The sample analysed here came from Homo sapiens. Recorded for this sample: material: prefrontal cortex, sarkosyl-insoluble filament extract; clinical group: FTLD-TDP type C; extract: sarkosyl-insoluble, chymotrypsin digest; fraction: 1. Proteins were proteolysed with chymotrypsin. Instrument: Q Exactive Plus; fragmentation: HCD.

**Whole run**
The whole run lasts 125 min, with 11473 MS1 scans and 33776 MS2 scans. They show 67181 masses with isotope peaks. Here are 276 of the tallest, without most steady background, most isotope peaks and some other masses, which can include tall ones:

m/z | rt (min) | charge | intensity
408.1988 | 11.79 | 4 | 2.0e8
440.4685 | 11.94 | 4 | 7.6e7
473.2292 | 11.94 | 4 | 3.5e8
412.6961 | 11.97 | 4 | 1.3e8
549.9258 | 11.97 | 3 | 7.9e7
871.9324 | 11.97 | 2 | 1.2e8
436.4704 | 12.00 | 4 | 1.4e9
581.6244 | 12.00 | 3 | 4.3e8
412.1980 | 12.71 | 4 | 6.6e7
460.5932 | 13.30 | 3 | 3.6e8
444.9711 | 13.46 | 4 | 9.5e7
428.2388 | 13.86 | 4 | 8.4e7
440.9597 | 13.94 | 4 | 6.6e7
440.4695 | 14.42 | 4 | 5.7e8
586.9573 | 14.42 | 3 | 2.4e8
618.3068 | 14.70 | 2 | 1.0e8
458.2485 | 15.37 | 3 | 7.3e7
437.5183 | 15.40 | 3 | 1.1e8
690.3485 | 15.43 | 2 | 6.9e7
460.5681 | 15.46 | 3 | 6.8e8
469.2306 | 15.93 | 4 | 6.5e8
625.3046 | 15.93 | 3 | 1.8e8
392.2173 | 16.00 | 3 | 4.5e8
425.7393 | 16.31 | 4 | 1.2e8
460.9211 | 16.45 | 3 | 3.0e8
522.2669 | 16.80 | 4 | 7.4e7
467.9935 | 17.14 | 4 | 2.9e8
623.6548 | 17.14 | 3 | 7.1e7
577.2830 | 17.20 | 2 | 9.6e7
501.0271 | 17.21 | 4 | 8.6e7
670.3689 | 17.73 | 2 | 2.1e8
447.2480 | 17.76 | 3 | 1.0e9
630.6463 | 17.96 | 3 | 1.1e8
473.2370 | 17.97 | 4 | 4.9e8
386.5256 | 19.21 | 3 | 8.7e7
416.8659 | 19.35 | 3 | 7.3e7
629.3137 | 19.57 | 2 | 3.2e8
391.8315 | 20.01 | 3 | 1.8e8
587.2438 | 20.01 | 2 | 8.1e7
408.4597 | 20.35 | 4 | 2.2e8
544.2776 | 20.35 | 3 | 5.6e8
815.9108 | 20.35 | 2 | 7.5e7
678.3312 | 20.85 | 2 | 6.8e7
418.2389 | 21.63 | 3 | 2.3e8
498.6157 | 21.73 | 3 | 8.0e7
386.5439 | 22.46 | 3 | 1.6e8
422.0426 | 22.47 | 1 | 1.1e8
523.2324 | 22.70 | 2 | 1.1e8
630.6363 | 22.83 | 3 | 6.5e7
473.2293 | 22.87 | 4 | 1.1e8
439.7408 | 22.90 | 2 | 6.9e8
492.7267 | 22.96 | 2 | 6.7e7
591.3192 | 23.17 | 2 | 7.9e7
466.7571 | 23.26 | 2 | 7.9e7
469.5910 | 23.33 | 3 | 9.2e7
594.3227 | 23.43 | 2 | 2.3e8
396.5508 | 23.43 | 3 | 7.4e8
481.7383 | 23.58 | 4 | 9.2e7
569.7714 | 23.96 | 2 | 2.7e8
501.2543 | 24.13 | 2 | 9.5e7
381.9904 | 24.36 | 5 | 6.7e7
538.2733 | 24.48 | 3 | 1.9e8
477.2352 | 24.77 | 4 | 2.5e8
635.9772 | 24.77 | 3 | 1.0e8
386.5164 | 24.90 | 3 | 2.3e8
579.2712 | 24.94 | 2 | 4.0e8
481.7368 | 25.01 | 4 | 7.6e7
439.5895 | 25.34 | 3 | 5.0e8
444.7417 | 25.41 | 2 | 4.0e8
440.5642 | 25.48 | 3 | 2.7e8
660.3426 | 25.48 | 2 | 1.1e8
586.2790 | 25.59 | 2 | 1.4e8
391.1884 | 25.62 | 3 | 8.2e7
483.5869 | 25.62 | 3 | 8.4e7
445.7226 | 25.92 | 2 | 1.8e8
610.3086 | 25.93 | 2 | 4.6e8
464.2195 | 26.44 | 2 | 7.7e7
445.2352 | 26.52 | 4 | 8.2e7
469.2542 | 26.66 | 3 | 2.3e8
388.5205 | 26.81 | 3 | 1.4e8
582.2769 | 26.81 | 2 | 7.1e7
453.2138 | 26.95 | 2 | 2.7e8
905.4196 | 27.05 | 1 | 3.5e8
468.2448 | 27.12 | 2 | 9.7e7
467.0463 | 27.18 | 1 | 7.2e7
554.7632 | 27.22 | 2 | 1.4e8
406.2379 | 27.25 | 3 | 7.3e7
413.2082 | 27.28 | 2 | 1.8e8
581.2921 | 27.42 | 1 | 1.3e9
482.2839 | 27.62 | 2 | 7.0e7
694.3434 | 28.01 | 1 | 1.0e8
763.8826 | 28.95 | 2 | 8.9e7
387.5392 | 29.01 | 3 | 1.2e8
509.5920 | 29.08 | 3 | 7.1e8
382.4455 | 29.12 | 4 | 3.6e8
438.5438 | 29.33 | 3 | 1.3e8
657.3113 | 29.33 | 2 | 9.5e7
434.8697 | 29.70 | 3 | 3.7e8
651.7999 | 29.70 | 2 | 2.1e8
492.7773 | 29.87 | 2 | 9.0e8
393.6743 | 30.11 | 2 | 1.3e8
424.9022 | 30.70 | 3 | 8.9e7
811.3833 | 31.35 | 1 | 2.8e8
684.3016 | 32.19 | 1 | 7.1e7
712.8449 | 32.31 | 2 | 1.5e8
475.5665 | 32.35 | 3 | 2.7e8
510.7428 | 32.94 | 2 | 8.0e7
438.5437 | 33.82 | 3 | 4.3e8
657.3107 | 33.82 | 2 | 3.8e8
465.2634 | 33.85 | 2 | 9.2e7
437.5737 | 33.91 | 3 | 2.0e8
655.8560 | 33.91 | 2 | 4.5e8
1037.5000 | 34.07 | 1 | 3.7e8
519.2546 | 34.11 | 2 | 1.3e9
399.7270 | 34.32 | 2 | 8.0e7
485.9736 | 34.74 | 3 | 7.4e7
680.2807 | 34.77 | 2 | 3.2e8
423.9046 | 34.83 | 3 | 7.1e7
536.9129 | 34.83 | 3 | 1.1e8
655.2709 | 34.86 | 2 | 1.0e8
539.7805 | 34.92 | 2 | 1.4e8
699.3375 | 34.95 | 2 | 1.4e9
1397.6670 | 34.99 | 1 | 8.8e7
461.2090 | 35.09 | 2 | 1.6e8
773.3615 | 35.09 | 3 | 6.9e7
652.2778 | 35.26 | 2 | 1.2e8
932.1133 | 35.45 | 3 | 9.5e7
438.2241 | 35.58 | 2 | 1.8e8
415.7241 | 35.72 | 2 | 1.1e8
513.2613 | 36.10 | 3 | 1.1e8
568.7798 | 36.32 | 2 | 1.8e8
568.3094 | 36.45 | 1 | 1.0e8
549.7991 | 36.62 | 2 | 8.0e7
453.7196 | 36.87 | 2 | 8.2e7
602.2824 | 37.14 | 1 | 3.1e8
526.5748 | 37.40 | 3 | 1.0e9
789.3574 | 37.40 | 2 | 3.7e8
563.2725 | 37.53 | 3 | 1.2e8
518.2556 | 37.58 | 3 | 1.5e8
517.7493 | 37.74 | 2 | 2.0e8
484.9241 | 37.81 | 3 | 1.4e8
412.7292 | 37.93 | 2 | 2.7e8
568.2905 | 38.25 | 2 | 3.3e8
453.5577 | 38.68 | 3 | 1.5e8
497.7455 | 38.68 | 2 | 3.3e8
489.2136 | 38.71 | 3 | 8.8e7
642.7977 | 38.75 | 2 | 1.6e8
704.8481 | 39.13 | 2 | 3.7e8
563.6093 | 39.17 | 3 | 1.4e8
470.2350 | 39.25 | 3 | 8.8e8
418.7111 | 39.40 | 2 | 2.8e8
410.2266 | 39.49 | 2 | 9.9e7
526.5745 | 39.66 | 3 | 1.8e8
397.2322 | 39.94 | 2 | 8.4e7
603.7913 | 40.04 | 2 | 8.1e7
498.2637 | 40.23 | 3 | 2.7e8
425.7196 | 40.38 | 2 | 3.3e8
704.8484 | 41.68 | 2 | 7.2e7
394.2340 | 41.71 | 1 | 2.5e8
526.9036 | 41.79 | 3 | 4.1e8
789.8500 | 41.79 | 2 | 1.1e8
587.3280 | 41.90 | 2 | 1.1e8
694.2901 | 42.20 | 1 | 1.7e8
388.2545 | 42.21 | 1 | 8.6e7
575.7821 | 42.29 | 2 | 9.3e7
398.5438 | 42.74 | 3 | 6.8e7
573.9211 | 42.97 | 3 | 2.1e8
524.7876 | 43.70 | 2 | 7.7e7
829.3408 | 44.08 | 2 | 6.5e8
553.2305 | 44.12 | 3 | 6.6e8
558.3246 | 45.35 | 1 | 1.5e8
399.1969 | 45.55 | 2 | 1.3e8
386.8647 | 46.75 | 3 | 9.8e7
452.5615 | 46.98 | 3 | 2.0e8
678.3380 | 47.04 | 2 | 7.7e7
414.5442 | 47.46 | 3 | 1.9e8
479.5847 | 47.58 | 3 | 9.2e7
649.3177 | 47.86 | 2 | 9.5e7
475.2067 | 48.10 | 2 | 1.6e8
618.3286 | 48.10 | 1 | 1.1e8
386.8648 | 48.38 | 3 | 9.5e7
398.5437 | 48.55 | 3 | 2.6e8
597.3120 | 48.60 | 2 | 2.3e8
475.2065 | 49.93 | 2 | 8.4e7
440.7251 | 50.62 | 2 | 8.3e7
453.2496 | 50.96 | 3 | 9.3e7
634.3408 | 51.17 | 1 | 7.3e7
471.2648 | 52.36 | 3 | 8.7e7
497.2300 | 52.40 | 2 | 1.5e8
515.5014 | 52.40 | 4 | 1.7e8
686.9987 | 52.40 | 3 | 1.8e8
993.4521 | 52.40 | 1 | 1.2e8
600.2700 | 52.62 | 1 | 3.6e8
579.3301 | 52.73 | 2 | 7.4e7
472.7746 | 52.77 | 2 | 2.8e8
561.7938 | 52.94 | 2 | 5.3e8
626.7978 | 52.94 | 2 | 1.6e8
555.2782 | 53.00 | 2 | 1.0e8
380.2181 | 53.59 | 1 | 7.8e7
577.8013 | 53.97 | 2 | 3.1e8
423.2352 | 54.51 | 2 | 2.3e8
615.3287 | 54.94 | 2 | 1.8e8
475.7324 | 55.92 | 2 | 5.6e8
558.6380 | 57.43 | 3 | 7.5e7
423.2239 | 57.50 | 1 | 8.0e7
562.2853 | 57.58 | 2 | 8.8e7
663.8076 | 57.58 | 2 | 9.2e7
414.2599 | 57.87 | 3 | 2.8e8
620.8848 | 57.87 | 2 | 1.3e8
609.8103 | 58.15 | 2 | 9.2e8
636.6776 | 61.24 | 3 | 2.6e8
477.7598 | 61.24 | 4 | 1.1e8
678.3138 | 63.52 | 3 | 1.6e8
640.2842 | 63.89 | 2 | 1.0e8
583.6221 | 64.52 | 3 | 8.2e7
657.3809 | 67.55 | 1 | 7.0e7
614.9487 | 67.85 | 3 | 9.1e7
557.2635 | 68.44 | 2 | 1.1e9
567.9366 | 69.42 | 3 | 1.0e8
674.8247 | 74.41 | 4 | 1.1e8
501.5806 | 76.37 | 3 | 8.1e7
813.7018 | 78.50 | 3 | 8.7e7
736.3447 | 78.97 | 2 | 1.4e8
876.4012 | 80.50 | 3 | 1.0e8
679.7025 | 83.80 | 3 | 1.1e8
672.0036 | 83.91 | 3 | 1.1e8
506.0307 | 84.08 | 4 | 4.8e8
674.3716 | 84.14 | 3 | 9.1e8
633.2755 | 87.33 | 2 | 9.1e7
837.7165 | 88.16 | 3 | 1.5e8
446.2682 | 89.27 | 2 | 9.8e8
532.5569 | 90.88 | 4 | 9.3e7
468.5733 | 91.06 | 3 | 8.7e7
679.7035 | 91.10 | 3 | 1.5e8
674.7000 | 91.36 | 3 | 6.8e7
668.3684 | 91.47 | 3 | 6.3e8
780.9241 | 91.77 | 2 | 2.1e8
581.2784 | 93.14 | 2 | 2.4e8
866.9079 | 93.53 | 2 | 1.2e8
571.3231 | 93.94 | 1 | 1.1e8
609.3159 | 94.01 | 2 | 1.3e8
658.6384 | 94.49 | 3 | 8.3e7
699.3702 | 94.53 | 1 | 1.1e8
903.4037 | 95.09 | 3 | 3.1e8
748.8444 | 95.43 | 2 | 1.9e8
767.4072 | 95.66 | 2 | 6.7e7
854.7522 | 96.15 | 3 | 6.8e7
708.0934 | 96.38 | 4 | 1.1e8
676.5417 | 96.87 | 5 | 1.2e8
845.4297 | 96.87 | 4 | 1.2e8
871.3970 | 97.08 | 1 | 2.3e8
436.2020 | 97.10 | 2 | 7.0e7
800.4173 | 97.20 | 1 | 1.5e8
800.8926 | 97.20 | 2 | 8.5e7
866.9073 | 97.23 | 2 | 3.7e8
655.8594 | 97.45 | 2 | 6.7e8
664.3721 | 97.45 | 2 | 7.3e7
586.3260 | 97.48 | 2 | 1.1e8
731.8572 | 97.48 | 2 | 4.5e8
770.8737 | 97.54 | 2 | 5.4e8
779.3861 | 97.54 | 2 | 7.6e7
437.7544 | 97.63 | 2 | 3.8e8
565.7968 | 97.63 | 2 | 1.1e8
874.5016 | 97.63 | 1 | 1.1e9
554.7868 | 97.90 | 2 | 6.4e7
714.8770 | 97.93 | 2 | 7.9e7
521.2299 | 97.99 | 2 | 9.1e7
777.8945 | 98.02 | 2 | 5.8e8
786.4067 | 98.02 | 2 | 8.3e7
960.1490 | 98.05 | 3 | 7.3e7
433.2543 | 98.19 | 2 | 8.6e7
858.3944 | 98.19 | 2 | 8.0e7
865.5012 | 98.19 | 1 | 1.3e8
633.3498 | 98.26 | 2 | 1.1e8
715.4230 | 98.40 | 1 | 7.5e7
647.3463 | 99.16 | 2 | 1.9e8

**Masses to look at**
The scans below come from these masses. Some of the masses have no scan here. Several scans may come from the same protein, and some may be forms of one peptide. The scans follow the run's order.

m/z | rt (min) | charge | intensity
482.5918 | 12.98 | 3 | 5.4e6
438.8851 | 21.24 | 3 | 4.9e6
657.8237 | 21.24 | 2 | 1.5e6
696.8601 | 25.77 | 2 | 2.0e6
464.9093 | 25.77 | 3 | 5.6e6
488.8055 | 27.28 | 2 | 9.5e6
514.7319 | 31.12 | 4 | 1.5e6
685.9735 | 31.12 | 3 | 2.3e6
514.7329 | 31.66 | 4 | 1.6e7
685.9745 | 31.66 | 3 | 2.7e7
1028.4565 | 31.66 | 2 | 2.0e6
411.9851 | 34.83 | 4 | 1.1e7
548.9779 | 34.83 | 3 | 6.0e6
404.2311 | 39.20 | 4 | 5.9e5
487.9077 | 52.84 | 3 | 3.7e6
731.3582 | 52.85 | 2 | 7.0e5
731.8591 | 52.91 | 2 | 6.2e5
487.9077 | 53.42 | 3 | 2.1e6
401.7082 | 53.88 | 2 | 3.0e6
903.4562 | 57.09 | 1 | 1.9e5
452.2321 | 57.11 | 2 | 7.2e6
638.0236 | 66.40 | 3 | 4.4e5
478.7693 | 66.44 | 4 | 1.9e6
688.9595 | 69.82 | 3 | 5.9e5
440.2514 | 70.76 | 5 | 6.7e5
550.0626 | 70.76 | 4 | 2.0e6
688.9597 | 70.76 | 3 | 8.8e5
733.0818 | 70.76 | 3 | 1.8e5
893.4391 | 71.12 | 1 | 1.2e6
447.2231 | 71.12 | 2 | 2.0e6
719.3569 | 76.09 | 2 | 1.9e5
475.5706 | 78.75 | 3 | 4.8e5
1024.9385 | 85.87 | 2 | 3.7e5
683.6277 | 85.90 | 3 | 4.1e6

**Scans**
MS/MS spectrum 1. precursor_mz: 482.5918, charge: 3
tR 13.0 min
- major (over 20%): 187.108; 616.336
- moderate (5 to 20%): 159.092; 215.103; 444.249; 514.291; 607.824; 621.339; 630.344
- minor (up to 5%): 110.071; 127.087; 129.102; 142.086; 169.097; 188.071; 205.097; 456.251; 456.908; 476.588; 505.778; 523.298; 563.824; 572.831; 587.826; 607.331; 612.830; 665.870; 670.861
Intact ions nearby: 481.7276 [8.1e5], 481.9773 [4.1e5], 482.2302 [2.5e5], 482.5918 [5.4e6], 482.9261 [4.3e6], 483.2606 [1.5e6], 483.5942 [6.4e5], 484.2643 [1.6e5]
Call: DVGGQRSERKKW, probability 0.90
From: Guanine nucleotide-binding protein G(i) subunit alpha-2 (GNAI2, P04899) (or a close relative)
Peak annotations: [(205.10, "y1"), (587.83, "y9^2"), (616.34, "y10^2"), (665.87, "y11^2"), (444.25, "y11^3"), (215.10, "b2"), (621.34, "b11^2"), (607.33, "y10-H2O^2"), (607.82, "y10-NH3^2"), (612.83, "b11-NH3^2"), (187.11, "a2"), (476.59, "prec-H2O^3"), (159.09, "immonium W")]

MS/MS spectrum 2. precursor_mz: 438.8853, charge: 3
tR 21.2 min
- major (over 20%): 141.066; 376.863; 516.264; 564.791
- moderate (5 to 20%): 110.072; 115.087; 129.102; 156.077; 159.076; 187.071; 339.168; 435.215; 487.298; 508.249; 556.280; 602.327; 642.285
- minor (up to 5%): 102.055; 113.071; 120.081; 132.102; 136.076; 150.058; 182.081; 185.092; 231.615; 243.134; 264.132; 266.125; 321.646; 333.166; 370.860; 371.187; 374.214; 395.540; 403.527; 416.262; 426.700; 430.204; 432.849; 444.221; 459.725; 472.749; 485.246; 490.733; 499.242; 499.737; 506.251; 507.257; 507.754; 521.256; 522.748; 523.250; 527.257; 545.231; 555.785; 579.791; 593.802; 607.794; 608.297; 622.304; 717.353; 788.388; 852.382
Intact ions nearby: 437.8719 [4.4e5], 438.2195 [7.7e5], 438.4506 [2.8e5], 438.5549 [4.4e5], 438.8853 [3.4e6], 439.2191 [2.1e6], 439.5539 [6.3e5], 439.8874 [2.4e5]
Call: ADPSRADDARQL, probability 0.99
From: Guanine nucleotide-binding protein G(i) subunit alpha-2 (GNAI2, P04899)
Peak annotations: [(132.10, "y1"), (416.26, "y3"), (487.30, "y4"), (602.33, "y5"), (717.35, "y6"), (788.39, "y7"), (472.75, "y8^2"), (516.26, "y9^2"), (564.79, "y10^2"), (376.86, "y10^3"), (622.30, "y11^2"), (187.07, "b2"), (527.26, "b5"), (264.13, "b5^2"), (243.13, "y2-NH3"), (507.26, "y9-H2O^2"), (507.75, "y9-NH3^2"), (555.79, "y10-H2O^2"), (556.28, "y10-NH3^2"), (159.08, "a2"), (185.09, "int. PS"), (430.20, "int. SRAD"), (642.29, "int. PSRADD")]

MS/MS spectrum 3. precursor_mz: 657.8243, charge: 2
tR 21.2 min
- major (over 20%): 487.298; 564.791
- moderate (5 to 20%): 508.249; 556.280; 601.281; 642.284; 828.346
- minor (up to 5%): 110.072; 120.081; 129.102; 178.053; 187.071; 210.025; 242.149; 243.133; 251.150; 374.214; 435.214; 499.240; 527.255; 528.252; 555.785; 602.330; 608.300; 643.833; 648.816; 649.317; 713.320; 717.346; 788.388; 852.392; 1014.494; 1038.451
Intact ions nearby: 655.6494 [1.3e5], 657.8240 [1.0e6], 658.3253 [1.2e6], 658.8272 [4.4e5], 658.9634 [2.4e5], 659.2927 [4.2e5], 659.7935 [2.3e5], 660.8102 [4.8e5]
Same neutral mass as scan 2, in a different charge state and at about the same time. The peaks in common include that scan's b2, b5, y4, y5, y6, y7 and y10^2.
Call: ADPSRADDARQL, probability 0.99
From: Guanine nucleotide-binding protein G(i) subunit alpha-2 (GNAI2, P04899)
Peak annotations: [(487.30, "y4"), (602.33, "y5"), (717.35, "y6"), (788.39, "y7"), (564.79, "y10^2"), (187.07, "b2"), (527.26, "b5"), (713.32, "b7"), (828.35, "b8"), (242.15, "y2-H2O"), (243.13, "y2-NH3"), (1014.49, "y9-NH3"), (555.79, "y10-H2O^2"), (556.28, "y10-NH3^2"), (1038.45, "b10-NH3"), (648.82, "prec-H2O^2"), (642.28, "int. PSRADD"), (649.32, "prec-H2O^2 13C")]

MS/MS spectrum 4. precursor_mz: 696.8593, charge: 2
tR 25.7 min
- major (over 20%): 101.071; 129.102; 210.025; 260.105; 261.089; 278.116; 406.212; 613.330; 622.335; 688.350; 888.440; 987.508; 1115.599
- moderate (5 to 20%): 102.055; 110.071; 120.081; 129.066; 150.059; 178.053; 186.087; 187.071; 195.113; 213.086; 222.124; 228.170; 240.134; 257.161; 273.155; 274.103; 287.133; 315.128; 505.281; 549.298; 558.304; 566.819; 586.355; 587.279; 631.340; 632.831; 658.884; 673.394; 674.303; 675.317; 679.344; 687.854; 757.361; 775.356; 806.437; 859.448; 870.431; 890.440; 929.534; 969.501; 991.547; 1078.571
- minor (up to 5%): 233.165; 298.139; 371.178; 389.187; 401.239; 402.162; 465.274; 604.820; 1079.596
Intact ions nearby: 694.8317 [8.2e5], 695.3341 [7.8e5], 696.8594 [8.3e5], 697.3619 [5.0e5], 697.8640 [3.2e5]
Call: GAGESGKSTIVKQM, probability 0.99
From: Guanine nucleotide-binding protein G(i) subunit alpha-2 (GNAI2, P04899) (or a close relative)
Peak annotations: [(150.06, "y1"), (278.12, "y2"), (406.21, "y3"), (505.28, "y4"), (806.44, "y7"), (991.55, "y9"), (1078.57, "y10"), (632.83, "y12^2"), (129.07, "b2"), (186.09, "b3"), (315.13, "b4"), (402.16, "b5"), (587.28, "b7"), (674.30, "b8"), (775.36, "b9"), (888.44, "b10"), (987.51, "b11"), (1115.60, "b12"), (558.30, "b12^2"), (622.34, "b13^2"), (260.11, "y2-H2O"), (261.09, "y2-NH3"), (389.19, "y3-NH3"), (870.43, "b10-H2O"), (969.50, "b11-H2O"), (549.30, "b12-H2O^2"), (613.33, "b13-H2O^2"), (101.07, "a2"), (287.13, "a4"), (687.85, "prec-H2O^2"), (688.35, "prec-NH3^2"), (187.07, "int. GE"), (228.17, "int. VK"), (257.16, "int. KQ"), (273.16, "int. SGK"), (274.10, "int. GES"), (401.24, "int. STIV"), (102.06, "immonium E")]

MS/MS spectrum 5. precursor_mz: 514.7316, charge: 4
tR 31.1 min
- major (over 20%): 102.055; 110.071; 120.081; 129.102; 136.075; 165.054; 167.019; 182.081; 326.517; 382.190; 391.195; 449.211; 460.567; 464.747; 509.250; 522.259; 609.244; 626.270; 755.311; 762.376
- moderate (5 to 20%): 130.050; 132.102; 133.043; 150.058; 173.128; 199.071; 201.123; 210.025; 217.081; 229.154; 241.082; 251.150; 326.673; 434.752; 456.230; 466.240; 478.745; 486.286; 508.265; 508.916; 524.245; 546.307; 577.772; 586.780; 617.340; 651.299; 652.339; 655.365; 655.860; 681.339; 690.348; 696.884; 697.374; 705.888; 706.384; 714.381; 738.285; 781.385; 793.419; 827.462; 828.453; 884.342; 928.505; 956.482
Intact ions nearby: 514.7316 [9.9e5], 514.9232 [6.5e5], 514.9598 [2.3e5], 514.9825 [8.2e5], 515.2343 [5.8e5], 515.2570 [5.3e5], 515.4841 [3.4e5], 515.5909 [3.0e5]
Call: KIIHEDGYSEEEC[Carbamidomethyl]RQY, probability 0.99
From: Guanine nucleotide-binding protein G(i) subunit alpha-2 (GNAI2, P04899)
Peak annotations: [(182.08, "y1"), (466.24, "y3"), (626.27, "y4"), (755.31, "y5"), (793.42, "b7"), (956.48, "b8"), (478.75, "b8^2"), (522.26, "b9^2"), (586.78, "b10^2"), (651.30, "b11^2"), (449.21, "y3-NH3"), (609.24, "y4-NH3"), (738.29, "y5-NH3"), (577.77, "b10-H2O^2"), (102.06, "immonium E"), (110.07, "immonium H"), (133.04, "immonium C(cam)"), (136.08, "immonium Y")]

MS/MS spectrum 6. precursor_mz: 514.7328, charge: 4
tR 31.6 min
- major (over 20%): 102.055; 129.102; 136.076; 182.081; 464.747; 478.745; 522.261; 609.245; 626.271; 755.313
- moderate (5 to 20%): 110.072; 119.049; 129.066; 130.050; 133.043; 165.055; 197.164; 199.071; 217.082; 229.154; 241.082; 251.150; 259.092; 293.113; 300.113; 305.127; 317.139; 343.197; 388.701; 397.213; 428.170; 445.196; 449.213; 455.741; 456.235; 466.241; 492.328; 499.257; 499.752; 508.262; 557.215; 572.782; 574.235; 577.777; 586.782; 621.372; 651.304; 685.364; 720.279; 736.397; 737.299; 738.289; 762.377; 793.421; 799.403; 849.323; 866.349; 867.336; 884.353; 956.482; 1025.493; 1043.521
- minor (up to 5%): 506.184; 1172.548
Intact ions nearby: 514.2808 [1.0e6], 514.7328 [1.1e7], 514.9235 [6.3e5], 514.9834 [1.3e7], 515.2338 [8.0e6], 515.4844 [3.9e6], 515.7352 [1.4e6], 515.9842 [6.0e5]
Same precursor as scan 5. Shared peaks include scan 5's b8^2, b9^2, b10^2, b11^2, y1, y3, y4 and y5.
Call: KIIHEDGYSEEEC[Carbamidomethyl]RQY, probability 0.99
From: Guanine nucleotide-binding protein G(i) subunit alpha-2 (GNAI2, P04899)
Peak annotations: [(182.08, "y1"), (466.24, "y3"), (626.27, "y4"), (755.31, "y5"), (884.35, "y6"), (492.33, "b4"), (621.37, "b5"), (736.40, "b6"), (793.42, "b7"), (397.21, "b7^2"), (956.48, "b8"), (478.75, "b8^2"), (1043.52, "b9"), (522.26, "b9^2"), (1172.55, "b10"), (586.78, "b10^2"), (651.30, "b11^2"), (293.11, "y2-NH3"), (449.21, "y3-NH3"), (609.25, "y4-NH3"), (305.13, "y4-NH3^2"), (737.30, "y5-H2O"), (738.29, "y5-NH3"), (866.35, "y6-H2O"), (867.34, "y6-NH3"), (388.70, "b7-NH3^2"), (577.78, "b10-H2O^2"), (199.07, "int. SE-H2O"), (217.08, "int. SE"), (241.08, "int. EE-H2O"), (251.15, "int. IH"), (259.09, "int. EE"), (317.14, "int. C[Carbamidomethyl]R"), (445.20, "int. C[Carbamidomethyl]RQ"), (574.24, "int. EC[Carbamidomethyl]RQ"), (102.06, "immonium E"), (110.07, "immonium H"), (133.04, "immonium C(cam)"), (136.08, "immonium Y")]

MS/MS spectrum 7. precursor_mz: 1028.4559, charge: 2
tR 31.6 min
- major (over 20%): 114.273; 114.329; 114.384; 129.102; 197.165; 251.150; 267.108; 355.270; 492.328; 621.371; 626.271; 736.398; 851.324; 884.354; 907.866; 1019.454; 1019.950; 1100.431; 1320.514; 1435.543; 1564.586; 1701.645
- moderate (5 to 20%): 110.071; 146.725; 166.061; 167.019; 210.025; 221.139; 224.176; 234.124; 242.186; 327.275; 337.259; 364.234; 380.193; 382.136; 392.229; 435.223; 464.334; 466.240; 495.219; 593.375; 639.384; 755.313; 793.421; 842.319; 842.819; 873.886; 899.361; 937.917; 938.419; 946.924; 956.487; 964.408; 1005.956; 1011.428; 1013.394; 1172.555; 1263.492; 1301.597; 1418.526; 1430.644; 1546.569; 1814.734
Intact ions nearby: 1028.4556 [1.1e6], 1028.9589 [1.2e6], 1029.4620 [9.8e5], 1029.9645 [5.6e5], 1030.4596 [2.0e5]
Same neutral mass as scan 5, at another charge. Shared peaks include scan 5's b7, b8, y3, y4 and y5.
Call: KIIHEDGYSEEEC[Carbamidomethyl]RQY, probability 0.99
From: Guanine nucleotide-binding protein G(i) subunit alpha-2 (GNAI2, P04899)
Peak annotations: [(466.24, "y3"), (626.27, "y4"), (755.31, "y5"), (884.35, "y6"), (1013.39, "y7"), (1100.43, "y8"), (1263.49, "y9"), (1320.51, "y10"), (1435.54, "y11"), (1564.59, "y12"), (1701.65, "y13"), (851.32, "y13^2"), (1814.73, "y14"), (907.87, "y14^2"), (964.41, "y15^2"), (242.19, "b2"), (355.27, "b3"), (492.33, "b4"), (621.37, "b5"), (736.40, "b6"), (793.42, "b7"), (956.49, "b8"), (1172.56, "b10"), (1301.60, "b11"), (1430.64, "b12"), (873.89, "b14^2"), (937.92, "b15^2"), (1418.53, "y11-NH3"), (1546.57, "y12-H2O"), (842.32, "y13-H2O^2"), (842.82, "y13-NH3^2"), (899.36, "y14-NH3^2"), (224.18, "b2-H2O"), (337.26, "b3-H2O"), (327.28, "a3"), (464.33, "a4"), (593.38, "a5"), (1019.45, "prec-H2O^2"), (1019.95, "prec-NH3^2"), (251.15, "int. IH"), (267.11, "int. HE"), (364.23, "int. IIH"), (380.19, "int. IHE"), (382.14, "int. HED"), (495.22, "int. IHED"), (110.07, "immonium H"), (938.42, "b15^2 13C")]

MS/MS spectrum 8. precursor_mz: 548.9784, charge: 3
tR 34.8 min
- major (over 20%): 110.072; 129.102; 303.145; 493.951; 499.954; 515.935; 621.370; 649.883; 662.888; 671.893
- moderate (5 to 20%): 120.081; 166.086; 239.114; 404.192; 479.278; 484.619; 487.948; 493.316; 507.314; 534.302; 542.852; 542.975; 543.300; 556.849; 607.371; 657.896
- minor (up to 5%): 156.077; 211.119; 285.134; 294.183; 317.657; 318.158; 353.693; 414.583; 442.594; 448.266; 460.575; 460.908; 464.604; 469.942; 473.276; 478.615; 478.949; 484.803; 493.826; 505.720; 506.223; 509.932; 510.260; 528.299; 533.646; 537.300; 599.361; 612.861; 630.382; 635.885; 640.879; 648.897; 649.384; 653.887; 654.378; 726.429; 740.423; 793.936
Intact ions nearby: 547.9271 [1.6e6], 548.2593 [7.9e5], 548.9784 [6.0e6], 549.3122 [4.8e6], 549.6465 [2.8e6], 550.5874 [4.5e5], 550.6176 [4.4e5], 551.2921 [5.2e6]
Call: RTRVKTTGIVETHF, probability 0.90
From: Guanine nucleotide-binding protein G(i) subunit alpha-2 (GNAI2, P04899) (or a close relative)
Peak annotations: [(166.09, "y1"), (303.15, "y2"), (404.19, "y3"), (507.31, "b9^2"), (556.85, "b10^2"), (621.37, "b11^2"), (671.89, "b12^2"), (740.42, "b13^2"), (285.13, "y2-H2O"), (612.86, "b11-NH3^2"), (662.89, "b12-H2O^2"), (542.98, "prec-H2O^3"), (543.30, "prec-NH3^3"), (211.12, "int. TH-CO"), (239.11, "int. TH"), (110.07, "immonium H"), (120.08, "immonium F")]

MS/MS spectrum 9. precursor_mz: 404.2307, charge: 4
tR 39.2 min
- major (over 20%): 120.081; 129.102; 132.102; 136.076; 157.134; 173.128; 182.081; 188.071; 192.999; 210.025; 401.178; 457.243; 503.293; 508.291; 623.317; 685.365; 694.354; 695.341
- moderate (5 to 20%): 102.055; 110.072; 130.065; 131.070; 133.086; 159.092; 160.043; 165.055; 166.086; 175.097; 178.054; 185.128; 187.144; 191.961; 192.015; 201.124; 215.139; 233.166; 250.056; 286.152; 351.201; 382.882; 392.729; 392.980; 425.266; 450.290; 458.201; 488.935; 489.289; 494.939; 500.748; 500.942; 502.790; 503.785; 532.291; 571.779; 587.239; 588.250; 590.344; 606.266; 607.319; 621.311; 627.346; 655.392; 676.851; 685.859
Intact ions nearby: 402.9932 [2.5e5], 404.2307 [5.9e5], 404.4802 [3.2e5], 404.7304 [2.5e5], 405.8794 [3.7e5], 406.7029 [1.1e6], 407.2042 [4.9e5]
Call: REDGEKAAREVKLL, probability 0.95
From: Guanine nucleotide-binding protein G(i) subunit alpha-2 (GNAI2, P04899) (or a close relative)
Peak annotations: [(132.10, "y1"), (187.14, "y3^2"), (450.29, "y8^2"), (286.15, "b2"), (401.18, "b3"), (458.20, "b4"), (587.24, "b5"), (571.78, "b10^2"), (621.31, "b11^2"), (685.37, "b12^2"), (457.24, "b12^3"), (494.94, "b13^3"), (676.85, "b12-NH3^2"), (102.06, "immonium E")]

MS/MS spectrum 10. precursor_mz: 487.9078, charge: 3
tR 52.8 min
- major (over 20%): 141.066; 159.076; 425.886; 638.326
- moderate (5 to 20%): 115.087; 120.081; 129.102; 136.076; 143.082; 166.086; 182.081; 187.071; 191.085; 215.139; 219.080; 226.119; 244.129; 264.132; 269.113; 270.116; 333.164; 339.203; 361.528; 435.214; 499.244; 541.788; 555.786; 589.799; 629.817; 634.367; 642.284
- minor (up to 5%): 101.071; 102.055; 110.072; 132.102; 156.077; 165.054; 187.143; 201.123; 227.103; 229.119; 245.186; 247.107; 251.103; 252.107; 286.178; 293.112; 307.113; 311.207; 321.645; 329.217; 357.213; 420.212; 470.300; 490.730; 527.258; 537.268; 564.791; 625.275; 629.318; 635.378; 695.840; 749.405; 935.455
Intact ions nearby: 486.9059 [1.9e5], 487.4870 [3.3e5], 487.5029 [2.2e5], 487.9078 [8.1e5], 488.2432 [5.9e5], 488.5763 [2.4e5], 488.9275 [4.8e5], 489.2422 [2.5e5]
Compared with scan 2, the neutral mass is about 147.07 Da heavier. Recurring here: that scan's b2, b5 and b5^2. Moved by the same mass, divided by the ion's charge: that scan's y4 to 634.37 (y5 here), y7 to 935.46 (y8 here), y9^2 to 589.80 (y10^2 here), y10^2 to 638.33 (y11^2 here), y10^3 to 425.89 (y11^3 here).
Call: ADPSRADDARQLF, probability 0.98
From: Guanine nucleotide-binding protein G(i) subunit alpha-2 (GNAI2, P04899)
Peak annotations: [(166.09, "y1"), (634.37, "y5"), (935.46, "y8"), (589.80, "y10^2"), (638.33, "y11^2"), (425.89, "y11^3"), (695.84, "y12^2"), (187.07, "b2"), (527.26, "b5"), (264.13, "b5^2"), (629.32, "y11-H2O^2"), (629.82, "y11-NH3^2"), (159.08, "a2"), (642.28, "int. PSRADD"), (101.07, "immonium Q"), (120.08, "immonium F")]

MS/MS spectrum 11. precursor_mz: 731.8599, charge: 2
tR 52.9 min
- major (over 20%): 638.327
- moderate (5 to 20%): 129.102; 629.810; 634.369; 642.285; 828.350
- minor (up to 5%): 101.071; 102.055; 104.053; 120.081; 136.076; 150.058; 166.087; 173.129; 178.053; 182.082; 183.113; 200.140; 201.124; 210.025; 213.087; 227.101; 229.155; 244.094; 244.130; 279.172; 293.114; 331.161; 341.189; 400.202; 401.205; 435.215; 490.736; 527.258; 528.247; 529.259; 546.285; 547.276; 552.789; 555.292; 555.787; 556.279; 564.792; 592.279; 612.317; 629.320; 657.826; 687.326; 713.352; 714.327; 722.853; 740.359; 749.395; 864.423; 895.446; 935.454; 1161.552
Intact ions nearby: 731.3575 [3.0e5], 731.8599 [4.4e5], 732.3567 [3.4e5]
Call: ADPSRADDARQLF selected as M+1, probability 0.99
From: Guanine nucleotide-binding protein G(i) subunit alpha-2 (GNAI2, P04899)
Peak annotations: [(166.09, "y1"), (279.17, "y2"), (634.37, "y5"), (749.40, "y6"), (864.42, "y7"), (935.45, "y8"), (546.29, "y9^2"), (638.33, "y11^2"), (527.26, "b5"), (828.35, "b8"), (528.25, "b10^2"), (592.28, "b11^2"), (629.32, "y11-H2O^2"), (629.81, "y11-NH3^2"), (687.33, "y12-NH3^2"), (213.09, "int. DP"), (642.29, "int. PSRADD"), (101.07, "immonium Q"), (120.08, "immonium F")]

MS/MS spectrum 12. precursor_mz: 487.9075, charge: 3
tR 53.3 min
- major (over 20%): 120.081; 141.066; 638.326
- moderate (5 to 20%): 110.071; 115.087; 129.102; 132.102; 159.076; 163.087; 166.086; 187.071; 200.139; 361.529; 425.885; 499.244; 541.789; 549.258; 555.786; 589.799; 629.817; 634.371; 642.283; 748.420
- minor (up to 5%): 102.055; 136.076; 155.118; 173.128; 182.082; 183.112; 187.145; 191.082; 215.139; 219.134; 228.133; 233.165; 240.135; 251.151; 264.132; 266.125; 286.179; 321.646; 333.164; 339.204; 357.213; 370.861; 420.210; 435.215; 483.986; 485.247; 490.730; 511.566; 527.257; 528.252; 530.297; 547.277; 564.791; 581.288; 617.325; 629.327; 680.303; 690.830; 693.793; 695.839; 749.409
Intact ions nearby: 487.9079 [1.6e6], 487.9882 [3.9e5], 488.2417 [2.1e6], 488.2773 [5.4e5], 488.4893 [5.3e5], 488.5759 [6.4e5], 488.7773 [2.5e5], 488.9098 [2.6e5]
Same precursor as scan 10. The peaks in common include that scan's b5, b5^2, y1, y5, y10^2, y11^2, y11^3 and y12^2.
Call: ADPSRADDARQLF, probability 0.98
From: Guanine nucleotide-binding protein G(i) subunit alpha-2 (GNAI2, P04899)
Peak annotations: [(166.09, "y1"), (634.37, "y5"), (589.80, "y10^2"), (638.33, "y11^2"), (425.89, "y11^3"), (695.84, "y12^2"), (187.07, "b2"), (527.26, "b5"), (264.13, "b5^2"), (528.25, "b10^2"), (581.29, "y10-NH3^2"), (629.82, "y11-NH3^2"), (159.08, "a2"), (642.28, "int. PSRADD"), (120.08, "immonium F")]

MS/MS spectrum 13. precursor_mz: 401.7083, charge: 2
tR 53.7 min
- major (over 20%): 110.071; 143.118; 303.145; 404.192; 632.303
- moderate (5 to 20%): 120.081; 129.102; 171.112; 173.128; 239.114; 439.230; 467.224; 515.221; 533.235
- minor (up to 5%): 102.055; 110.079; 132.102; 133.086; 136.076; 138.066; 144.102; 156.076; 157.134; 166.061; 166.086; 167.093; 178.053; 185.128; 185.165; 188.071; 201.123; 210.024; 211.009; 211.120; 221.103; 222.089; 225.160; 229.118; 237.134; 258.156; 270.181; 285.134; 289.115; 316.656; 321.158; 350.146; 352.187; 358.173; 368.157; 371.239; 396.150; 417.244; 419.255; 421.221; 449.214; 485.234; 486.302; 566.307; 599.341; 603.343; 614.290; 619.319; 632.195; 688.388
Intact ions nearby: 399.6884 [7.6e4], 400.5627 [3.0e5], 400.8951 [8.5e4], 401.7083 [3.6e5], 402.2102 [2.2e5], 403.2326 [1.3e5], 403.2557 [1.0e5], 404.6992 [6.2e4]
Against scan 8, this peptide measures about 842.51 Da lighter. Recurring here: that scan's y1, y2 and y3.
Call: GIVETHF, probability 0.99
From: Guanine nucleotide-binding protein G(i) subunit alpha-2 (GNAI2, P04899) (or a close relative)
Peak annotations: [(166.09, "y1"), (303.15, "y2"), (404.19, "y3"), (533.24, "y4"), (632.30, "y5"), (316.66, "y5^2"), (171.11, "b2"), (270.18, "b3"), (285.13, "y2-H2O"), (515.22, "y4-H2O"), (614.29, "y5-H2O"), (619.32, "b6-H2O"), (143.12, "a2"), (201.12, "int. VE-CO"), (211.12, "int. TH-CO"), (221.10, "int. TH-H2O"), (229.12, "int. VE"), (239.11, "int. TH"), (350.15, "int. ETH-H2O"), (368.16, "int. ETH"), (467.22, "int. VETH"), (102.06, "immonium E"), (110.07, "immonium H"), (120.08, "immonium F")]

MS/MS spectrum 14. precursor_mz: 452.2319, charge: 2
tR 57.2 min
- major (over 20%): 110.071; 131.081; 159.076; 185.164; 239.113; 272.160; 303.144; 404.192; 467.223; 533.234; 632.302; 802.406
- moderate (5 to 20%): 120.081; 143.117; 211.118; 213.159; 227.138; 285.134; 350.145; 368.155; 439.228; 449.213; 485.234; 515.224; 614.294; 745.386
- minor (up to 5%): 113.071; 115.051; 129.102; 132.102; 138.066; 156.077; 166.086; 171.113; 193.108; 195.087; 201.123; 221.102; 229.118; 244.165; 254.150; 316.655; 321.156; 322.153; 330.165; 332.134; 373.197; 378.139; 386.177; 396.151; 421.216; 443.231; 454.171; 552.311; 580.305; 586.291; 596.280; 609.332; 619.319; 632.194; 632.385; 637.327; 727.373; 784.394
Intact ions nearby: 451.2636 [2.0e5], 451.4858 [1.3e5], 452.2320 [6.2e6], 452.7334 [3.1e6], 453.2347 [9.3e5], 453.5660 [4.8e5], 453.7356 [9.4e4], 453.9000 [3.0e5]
Against scan 13, this peptide measures about 101.05 Da heavier. Shared peaks include that scan's y1, y2, y3, y4, y5 and y5^2. Moved by the same mass: scan 13's b2 to 272.16 (b3 here).
Call: TGIVETHF, probability 0.99
From: Guanine nucleotide-binding protein G(i) subunit alpha-2 (GNAI2, P04899) (or a close relative)
Peak annotations: [(166.09, "y1"), (303.14, "y2"), (404.19, "y3"), (533.23, "y4"), (632.30, "y5"), (316.66, "y5^2"), (745.39, "y6"), (373.20, "y6^2"), (802.41, "y7"), (159.08, "b2"), (272.16, "b3"), (285.13, "y2-H2O"), (386.18, "y3-H2O"), (515.22, "y4-H2O"), (614.29, "y5-H2O"), (727.37, "y6-H2O"), (784.39, "y7-H2O"), (254.15, "b3-H2O"), (131.08, "a2"), (244.17, "a3"), (143.12, "int. GI-CO"), (171.11, "int. GI"), (185.16, "int. IV-CO"), (201.12, "int. VE-CO"), (211.12, "int. TH-CO"), (213.16, "int. IV"), (221.10, "int. TH-H2O"), (229.12, "int. VE"), (239.11, "int. TH"), (330.17, "int. VET"), (350.15, "int. ETH-H2O"), (368.16, "int. ETH"), (467.22, "int. VETH"), (110.07, "immonium H"), (120.08, "immonium F")]

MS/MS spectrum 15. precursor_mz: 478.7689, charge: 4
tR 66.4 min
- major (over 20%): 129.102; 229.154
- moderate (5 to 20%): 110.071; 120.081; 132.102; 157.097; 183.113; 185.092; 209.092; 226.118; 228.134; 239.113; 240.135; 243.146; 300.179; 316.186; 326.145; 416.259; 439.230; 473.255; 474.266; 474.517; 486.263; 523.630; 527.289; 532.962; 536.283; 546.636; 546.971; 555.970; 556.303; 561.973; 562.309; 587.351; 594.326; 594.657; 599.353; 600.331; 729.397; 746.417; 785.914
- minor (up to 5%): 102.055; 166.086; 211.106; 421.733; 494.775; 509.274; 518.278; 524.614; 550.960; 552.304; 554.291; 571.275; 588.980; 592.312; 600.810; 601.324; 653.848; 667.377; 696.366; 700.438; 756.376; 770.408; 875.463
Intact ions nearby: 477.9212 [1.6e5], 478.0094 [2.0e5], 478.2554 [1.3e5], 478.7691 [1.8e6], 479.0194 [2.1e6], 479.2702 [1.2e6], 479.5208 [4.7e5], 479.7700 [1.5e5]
Call: LNKKDLFEEKITHSPL, probability 0.99
From: Guanine nucleotide-binding protein G(i) subunit alpha-2 (GNAI2, P04899)
Peak annotations: [(132.10, "y1"), (229.15, "y2"), (316.19, "y3"), (554.29, "y5"), (667.38, "y6"), (527.29, "y9^2"), (600.81, "y10^2"), (562.31, "y14^3"), (600.33, "y15^3"), (228.13, "b2"), (599.35, "b5"), (300.18, "b5^2"), (494.78, "b8^2"), (532.96, "b13^3"), (561.97, "b14^3"), (594.33, "b15^3"), (536.28, "y5-H2O"), (518.28, "y9-H2O^2"), (770.41, "y13-NH3^2"), (211.11, "b2-NH3"), (486.26, "b8-NH3^2"), (474.27, "prec-H2O^4"), (474.52, "prec-NH3^4"), (157.10, "int. SP-CO"), (185.09, "int. SP"), (239.11, "int. TH"), (243.15, "int. NK"), (326.15, "int. THS"), (439.23, "int. ITHS"), (102.06, "immonium E"), (110.07, "immonium H"), (120.08, "immonium F"), (594.66, "b15^3 13C")]

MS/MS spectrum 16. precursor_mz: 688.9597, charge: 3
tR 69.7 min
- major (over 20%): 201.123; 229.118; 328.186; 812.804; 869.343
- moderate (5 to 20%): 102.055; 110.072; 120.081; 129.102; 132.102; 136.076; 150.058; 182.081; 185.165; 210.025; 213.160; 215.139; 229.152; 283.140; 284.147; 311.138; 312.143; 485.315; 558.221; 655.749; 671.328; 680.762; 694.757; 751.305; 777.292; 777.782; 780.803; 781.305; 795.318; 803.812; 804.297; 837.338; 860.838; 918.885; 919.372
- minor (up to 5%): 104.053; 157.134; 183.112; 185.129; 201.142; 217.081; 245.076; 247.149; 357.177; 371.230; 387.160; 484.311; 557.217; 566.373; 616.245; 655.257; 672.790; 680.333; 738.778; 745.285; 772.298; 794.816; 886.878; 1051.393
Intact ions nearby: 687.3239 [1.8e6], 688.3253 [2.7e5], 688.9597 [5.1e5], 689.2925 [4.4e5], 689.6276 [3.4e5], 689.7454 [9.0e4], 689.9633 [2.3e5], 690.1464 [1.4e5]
Call: DLVLAEDEEM[Oxidation]NRMHESM, probability 0.55 / DLVLAEDEEMNRM[Oxidation]HESM, probability 0.30
From: Guanine nucleotide-binding protein G(i) subunit alpha-2 (GNAI2, P04899) (or a close relative)
Peak annotations (top candidate): [(150.06, "y1"), (1051.39, "y8"), (655.26, "y10^2"), (777.29, "y12^2"), (812.80, "y13^2"), (869.34, "y14^2"), (918.89, "y15^2"), (229.12, "b2"), (328.19, "b3"), (387.16, "y6-NH3^2"), (745.29, "y12-CH4SO^2"), (780.80, "y13-CH4SO^2"), (803.81, "y13-H2O^2"), (804.30, "y13-NH3^2"), (860.84, "y14-NH3^2"), (886.88, "y15-CH4SO^2"), (201.12, "a2"), (157.13, "int. LA-CO"), (185.13, "int. LA"), (185.17, "int. LV-CO"), (213.16, "int. LV"), (217.08, "int. ES"), (245.08, "int. ED"), (102.06, "immonium E"), (104.05, "immonium M"), (110.07, "immonium H"), (781.31, "y13-CH4SO^2 13C")]

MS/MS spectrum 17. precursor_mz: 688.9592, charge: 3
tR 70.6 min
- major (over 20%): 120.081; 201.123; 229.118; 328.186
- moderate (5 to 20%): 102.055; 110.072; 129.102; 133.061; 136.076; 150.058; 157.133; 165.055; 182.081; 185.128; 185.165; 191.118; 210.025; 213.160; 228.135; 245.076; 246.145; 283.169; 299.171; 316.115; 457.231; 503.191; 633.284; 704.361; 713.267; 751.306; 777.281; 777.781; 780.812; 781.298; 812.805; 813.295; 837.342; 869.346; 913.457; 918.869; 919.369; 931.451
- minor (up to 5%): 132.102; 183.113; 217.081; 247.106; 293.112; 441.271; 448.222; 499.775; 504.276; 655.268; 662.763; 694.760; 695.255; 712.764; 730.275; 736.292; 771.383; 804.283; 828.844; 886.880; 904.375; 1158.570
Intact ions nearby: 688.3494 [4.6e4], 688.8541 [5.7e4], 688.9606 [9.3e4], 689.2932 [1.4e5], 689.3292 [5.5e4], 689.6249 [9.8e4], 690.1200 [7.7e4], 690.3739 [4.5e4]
Call: DLVLAEDEEM[Oxidation]NRMHESM, probability 0.95
From: Guanine nucleotide-binding protein G(i) subunit alpha-2 (GNAI2, P04899) (or a close relative)
Peak annotations: [(150.06, "y1"), (503.19, "y4"), (904.38, "y7"), (712.76, "y11^2"), (777.28, "y12^2"), (812.81, "y13^2"), (869.35, "y14^2"), (229.12, "b2"), (328.19, "b3"), (441.27, "b4"), (804.28, "y13-NH3^2"), (837.34, "y14-CH4SO^2"), (201.12, "a2"), (157.13, "int. LA-CO"), (185.13, "int. LA"), (185.17, "int. LV-CO"), (213.16, "int. LV"), (217.08, "int. ES"), (245.08, "int. ED"), (316.12, "int. AED"), (102.06, "immonium E"), (110.07, "immonium H"), (713.27, "y11^2 13C"), (777.78, "y12^2 13C")]

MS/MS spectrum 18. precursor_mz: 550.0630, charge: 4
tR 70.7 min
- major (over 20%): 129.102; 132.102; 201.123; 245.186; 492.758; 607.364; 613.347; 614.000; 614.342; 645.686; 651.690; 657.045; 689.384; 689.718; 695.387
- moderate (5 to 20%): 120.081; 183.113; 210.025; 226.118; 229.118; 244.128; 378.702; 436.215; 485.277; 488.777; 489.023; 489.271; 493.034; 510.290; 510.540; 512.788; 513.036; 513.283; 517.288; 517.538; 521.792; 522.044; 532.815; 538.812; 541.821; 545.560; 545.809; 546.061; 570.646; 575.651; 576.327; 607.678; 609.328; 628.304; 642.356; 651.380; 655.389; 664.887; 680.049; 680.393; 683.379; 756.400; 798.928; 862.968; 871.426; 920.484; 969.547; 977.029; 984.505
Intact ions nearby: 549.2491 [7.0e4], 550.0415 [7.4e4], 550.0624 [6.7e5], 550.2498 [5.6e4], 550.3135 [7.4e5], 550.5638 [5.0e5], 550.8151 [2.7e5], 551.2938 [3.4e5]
Against scan 9, this peptide measures about 583.33 Da heavier. Recurring here: scan 9's y1. Shifted by that mass, divided by the ion's charge: that scan's b12^2 to 977.03 (b17^2 here), b12^3 to 651.69 (b17^3 here), b13^3 to 689.38 (b18^3 here).
Call: DKNLREDGEKAAREVKLLL, probability 0.90
Peak annotations: [(132.10, "y1"), (245.19, "y2"), (576.33, "y15^3"), (244.13, "b2"), (756.40, "b6"), (378.70, "b6^2"), (871.43, "b7"), (436.22, "b7^2"), (920.48, "b16^2"), (614.00, "b16^3"), (977.03, "b17^2"), (651.69, "b17^3"), (689.38, "b18^3"), (655.39, "y12-NH3^2"), (226.12, "b2-H2O"), (545.56, "prec-H2O^4"), (545.81, "prec-NH3^4"), (546.06, "prec-NH3^4 13C"), (689.72, "b18^3 13C")]

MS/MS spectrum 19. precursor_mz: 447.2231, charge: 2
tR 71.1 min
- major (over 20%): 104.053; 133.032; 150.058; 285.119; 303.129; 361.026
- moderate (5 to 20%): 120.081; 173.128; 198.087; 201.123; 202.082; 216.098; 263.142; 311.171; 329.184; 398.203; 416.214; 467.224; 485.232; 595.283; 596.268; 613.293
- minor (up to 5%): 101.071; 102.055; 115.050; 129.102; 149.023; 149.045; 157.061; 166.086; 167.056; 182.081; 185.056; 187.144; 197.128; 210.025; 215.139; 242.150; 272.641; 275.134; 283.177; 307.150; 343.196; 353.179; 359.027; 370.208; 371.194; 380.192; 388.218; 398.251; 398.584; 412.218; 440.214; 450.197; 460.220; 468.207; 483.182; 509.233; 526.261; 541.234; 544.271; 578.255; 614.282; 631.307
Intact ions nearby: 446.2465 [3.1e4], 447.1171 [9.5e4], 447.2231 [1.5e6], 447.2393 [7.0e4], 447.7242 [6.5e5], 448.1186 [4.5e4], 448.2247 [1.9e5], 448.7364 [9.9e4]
Call: SNTIQSIM, probability 0.99
From: Guanine nucleotide-binding protein G(i) subunit alpha-2 (GNAI2, P04899)
Peak annotations: [(150.06, "y1"), (263.14, "y2"), (202.08, "b2"), (303.13, "b3"), (416.21, "b4"), (544.27, "b5"), (631.31, "b6"), (460.22, "y4-H2O"), (185.06, "b2-NH3"), (285.12, "b3-H2O"), (398.20, "b4-H2O"), (526.26, "b5-H2O"), (613.29, "b6-H2O"), (614.28, "b6-NH3"), (275.13, "a3"), (388.22, "a4"), (173.13, "int. SI-CO"), (187.14, "int. TI-CO"), (197.13, "int. TI-H2O"), (198.09, "int. NT-H2O"), (201.12, "int. SI"), (215.14, "int. TI"), (216.10, "int. NT"), (242.15, "int. IQ"), (311.17, "int. NTI-H2O"), (329.18, "int. NTI"), (343.20, "int. TIQ"), (101.07, "immonium Q"), (104.05, "immonium M")]

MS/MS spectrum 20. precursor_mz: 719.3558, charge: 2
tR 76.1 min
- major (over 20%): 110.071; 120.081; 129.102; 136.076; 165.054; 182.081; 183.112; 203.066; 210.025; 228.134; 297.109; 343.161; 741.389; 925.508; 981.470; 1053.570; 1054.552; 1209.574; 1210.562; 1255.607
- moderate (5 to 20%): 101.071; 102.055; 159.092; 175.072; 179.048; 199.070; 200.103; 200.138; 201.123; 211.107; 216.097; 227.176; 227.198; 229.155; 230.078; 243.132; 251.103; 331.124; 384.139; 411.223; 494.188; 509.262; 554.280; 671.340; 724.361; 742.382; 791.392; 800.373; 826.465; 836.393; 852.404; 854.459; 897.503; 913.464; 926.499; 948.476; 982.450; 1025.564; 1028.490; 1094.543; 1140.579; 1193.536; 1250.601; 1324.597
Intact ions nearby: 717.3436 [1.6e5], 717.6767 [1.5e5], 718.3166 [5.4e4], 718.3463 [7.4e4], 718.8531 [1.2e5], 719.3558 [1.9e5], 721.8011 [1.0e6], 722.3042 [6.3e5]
Call: LNDLERIAQSDY selected as M+1, probability 0.99
From: Guanine nucleotide-binding protein G(i) subunit alpha-2 (GNAI2, P04899)
Peak annotations: [(182.08, "y1"), (297.11, "y2"), (384.14, "y3"), (981.47, "y8"), (1094.54, "y9"), (1209.57, "y10"), (228.13, "b2"), (343.16, "b3"), (741.39, "b6"), (854.46, "b7"), (925.51, "b8"), (1053.57, "b9"), (1255.61, "b11"), (494.19, "y4-H2O"), (211.11, "b2-NH3"), (724.36, "b6-NH3"), (200.14, "a2"), (175.07, "int. SD-CO"), (200.10, "int. AQ"), (203.07, "int. SD"), (216.10, "int. QS"), (230.08, "int. ND"), (243.13, "int. LE"), (331.12, "int. QSD"), (101.07, "immonium Q"), (102.06, "immonium E"), (136.08, "immonium Y")]

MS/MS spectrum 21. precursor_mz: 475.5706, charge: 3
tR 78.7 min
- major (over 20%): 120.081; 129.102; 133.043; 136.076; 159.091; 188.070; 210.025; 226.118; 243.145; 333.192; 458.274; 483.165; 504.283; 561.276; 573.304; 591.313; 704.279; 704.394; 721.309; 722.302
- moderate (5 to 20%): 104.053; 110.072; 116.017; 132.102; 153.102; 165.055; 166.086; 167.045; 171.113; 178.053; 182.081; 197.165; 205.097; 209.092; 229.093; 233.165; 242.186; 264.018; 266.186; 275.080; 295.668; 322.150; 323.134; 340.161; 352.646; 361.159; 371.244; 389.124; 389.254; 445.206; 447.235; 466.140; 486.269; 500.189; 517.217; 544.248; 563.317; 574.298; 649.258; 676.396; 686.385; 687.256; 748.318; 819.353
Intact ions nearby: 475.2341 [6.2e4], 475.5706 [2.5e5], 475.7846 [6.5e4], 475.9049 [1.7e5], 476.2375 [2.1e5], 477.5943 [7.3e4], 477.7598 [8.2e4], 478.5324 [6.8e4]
Call: KLFDSIC[Carbamidomethyl]NNKW, probability 0.99
From: Guanine nucleotide-binding protein G(i) subunit alpha-2 (GNAI2, P04899) (or a close relative)
Peak annotations: [(205.10, "y1"), (333.19, "y2"), (447.24, "y3"), (561.28, "y4"), (721.31, "y5"), (361.16, "y5^2"), (242.19, "b2"), (389.25, "b3"), (504.28, "b4"), (591.31, "b5"), (704.39, "b6"), (544.25, "y4-NH3"), (704.28, "y5-NH3"), (352.65, "y5-NH3^2"), (371.24, "b3-H2O"), (486.27, "b4-H2O"), (573.30, "b5-H2O"), (686.39, "b6-H2O"), (563.32, "a5"), (229.09, "int. NN"), (243.15, "int. NK"), (275.08, "int. C[Carbamidomethyl]N"), (389.12, "int. C[Carbamidomethyl]NN"), (517.22, "int. C[Carbamidomethyl]NNK"), (120.08, "immonium F"), (133.04, "immonium C(cam)"), (159.09, "immonium W")]

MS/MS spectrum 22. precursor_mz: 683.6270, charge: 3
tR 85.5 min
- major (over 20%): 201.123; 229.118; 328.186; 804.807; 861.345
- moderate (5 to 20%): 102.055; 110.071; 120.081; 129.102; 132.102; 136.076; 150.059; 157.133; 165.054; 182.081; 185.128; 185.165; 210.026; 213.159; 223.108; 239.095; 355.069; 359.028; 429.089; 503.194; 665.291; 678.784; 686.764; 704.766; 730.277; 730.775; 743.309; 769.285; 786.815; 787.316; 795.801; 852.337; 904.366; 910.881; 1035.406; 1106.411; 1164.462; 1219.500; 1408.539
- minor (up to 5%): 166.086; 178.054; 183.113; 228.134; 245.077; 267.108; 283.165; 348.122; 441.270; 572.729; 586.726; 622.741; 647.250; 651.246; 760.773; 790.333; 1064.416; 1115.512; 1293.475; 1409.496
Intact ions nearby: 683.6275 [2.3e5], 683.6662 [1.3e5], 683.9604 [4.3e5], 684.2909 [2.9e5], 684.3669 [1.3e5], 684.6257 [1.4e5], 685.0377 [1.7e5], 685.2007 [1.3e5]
Relative to scan 17, this peptide measures about 16.00 Da lighter. Shared peaks include scan 17's b2, b3, b4, y1, y4 and y7. Moved by the same mass, divided by the ion's charge: that scan's y11^2 to 704.77, y12^2 to 769.29, y13^2 to 804.81, y14^2 to 861.35.
Call: DLVLAEDEEMNRMHESM, probability 0.99
From: Guanine nucleotide-binding protein G(i) subunit alpha-2 (GNAI2, P04899) (or a close relative)
Peak annotations: [(150.06, "y1"), (503.19, "y4"), (790.33, "y6"), (904.37, "y7"), (1035.41, "y8"), (1164.46, "y9"), (647.25, "y10^2"), (1408.54, "y11"), (704.77, "y11^2"), (769.29, "y12^2"), (804.81, "y13^2"), (861.35, "y14^2"), (910.88, "y15^2"), (229.12, "b2"), (328.19, "b3"), (441.27, "b4"), (348.12, "y3-H2O"), (760.77, "y12-NH3^2"), (795.80, "y13-H2O^2"), (852.34, "y14-H2O^2"), (201.12, "a2"), (157.13, "int. LA-CO"), (185.13, "int. LA"), (185.17, "int. LV-CO"), (213.16, "int. LV"), (245.08, "int. ED"), (267.11, "int. HE"), (102.06, "immonium E"), (110.07, "immonium H")]

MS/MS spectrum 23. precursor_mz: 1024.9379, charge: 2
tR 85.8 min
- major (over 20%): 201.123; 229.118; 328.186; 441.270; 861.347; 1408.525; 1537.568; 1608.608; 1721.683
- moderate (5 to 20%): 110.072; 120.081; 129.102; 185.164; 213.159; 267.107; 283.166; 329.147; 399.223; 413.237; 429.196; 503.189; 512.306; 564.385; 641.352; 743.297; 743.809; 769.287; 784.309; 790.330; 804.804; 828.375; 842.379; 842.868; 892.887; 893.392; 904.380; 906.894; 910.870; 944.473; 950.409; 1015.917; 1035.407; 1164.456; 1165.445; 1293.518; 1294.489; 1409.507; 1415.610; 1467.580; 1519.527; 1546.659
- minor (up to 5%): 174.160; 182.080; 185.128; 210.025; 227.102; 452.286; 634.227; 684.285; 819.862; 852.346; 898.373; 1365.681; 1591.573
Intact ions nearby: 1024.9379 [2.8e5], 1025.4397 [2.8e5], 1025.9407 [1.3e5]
Same neutral mass as scan 22, at another charge and at about the same time. Shared peaks include that scan's y6, y7, y8, y9, y11, y12^2, y13^2 and y14^2.
Call: DLVLAEDEEMNRMHESM, probability 0.99
From: Guanine nucleotide-binding protein G(i) subunit alpha-2 (GNAI2, P04899) (or a close relative)
Peak annotations: [(503.19, "y4"), (634.23, "y5"), (790.33, "y6"), (904.38, "y7"), (1035.41, "y8"), (1164.46, "y9"), (1408.53, "y11"), (1537.57, "y12"), (769.29, "y12^2"), (1608.61, "y13"), (804.80, "y13^2"), (1721.68, "y14"), (861.35, "y14^2"), (229.12, "b2"), (328.19, "b3"), (441.27, "b4"), (512.31, "b5"), (641.35, "b6"), (842.38, "b14^2"), (906.89, "b15^2"), (950.41, "b16^2"), (1591.57, "y13-NH3"), (852.35, "y14-H2O^2"), (898.37, "b15-NH3^2"), (201.12, "a2"), (185.13, "int. LA"), (185.16, "int. LV-CO"), (213.16, "int. LV"), (267.11, "int. HE"), (413.24, "int. VLAE"), (429.20, "int. LAED"), (110.07, "immonium H")]

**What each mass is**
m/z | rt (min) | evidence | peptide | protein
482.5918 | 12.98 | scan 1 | DVGGQRSERKKW | GNAI2 (or a close relative)
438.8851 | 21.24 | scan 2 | ADPSRADDARQL | GNAI2
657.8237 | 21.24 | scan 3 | ADPSRADDARQL | GNAI2
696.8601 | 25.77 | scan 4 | GAGESGKSTIVKQM | GNAI2 (or a close relative)
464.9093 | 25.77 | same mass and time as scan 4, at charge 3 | GAGESGKSTIVKQM | GNAI2 (or a close relative)
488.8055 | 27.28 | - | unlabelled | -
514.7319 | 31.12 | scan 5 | KIIHEDGYSEEEC[Carbamidomethyl]RQY | GNAI2
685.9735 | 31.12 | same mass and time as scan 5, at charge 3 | KIIHEDGYSEEEC[Carbamidomethyl]RQY | GNAI2
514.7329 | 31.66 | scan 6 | KIIHEDGYSEEEC[Carbamidomethyl]RQY | GNAI2
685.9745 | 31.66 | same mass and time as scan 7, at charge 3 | KIIHEDGYSEEEC[Carbamidomethyl]RQY | GNAI2
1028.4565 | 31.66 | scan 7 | KIIHEDGYSEEEC[Carbamidomethyl]RQY | GNAI2
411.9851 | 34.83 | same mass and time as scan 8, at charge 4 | RTRVKTTGIVETHF | GNAI2 (or a close relative)
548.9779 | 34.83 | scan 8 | RTRVKTTGIVETHF | GNAI2 (or a close relative)
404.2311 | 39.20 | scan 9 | REDGEKAAREVKLL | GNAI2 (or a close relative)
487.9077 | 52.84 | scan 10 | ADPSRADDARQLF | GNAI2
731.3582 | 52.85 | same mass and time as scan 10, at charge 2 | ADPSRADDARQLF | GNAI2
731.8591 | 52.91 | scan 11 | ADPSRADDARQLF selected as M+1 | GNAI2
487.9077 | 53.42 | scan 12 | ADPSRADDARQLF | GNAI2
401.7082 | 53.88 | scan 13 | GIVETHF | GNAI2 (or a close relative)
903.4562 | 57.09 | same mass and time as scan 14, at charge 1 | TGIVETHF | GNAI2 (or a close relative)
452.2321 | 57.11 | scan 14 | TGIVETHF | GNAI2 (or a close relative)
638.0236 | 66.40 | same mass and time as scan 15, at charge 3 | LNKKDLFEEKITHSPL | GNAI2
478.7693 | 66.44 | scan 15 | LNKKDLFEEKITHSPL | GNAI2
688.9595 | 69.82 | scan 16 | DLVLAEDEEM[Oxidation]NRMHESM (site uncertain) | GNAI2 (or a close relative)
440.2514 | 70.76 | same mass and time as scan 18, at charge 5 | DKNLREDGEKAAREVKLLL | -
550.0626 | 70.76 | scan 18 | DKNLREDGEKAAREVKLLL | -
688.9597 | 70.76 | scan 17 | DLVLAEDEEM[Oxidation]NRMHESM | GNAI2 (or a close relative)
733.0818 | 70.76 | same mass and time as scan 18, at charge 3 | DKNLREDGEKAAREVKLLL | -
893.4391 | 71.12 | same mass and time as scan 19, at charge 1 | SNTIQSIM | GNAI2
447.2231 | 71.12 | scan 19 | SNTIQSIM | GNAI2
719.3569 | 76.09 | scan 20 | LNDLERIAQSDY selected as M+1 | GNAI2
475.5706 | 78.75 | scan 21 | KLFDSIC[Carbamidomethyl]NNKW | GNAI2 (or a close relative)
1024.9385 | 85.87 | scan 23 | DLVLAEDEEMNRMHESM | GNAI2 (or a close relative)
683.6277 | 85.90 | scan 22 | DLVLAEDEEMNRMHESM | GNAI2 (or a close relative)

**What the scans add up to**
- Scans 1, 2, 3, 4, 5, 6, 7, 8, 9, 10, 11, 12, 13, 14, 15, 16, 17, 19, 20, 21, 22 and 23: 14 peptides of Guanine nucleotide-binding protein G(i) subunit alpha-2 (GNAI2, P04899). These scans cover residues 24-37, 40-69, 75-82, 96-108, 157-168, 177-190, 201-212, 232-259 and 269-284 of its 355 residues. 8 of the peptides could also come from a close relative.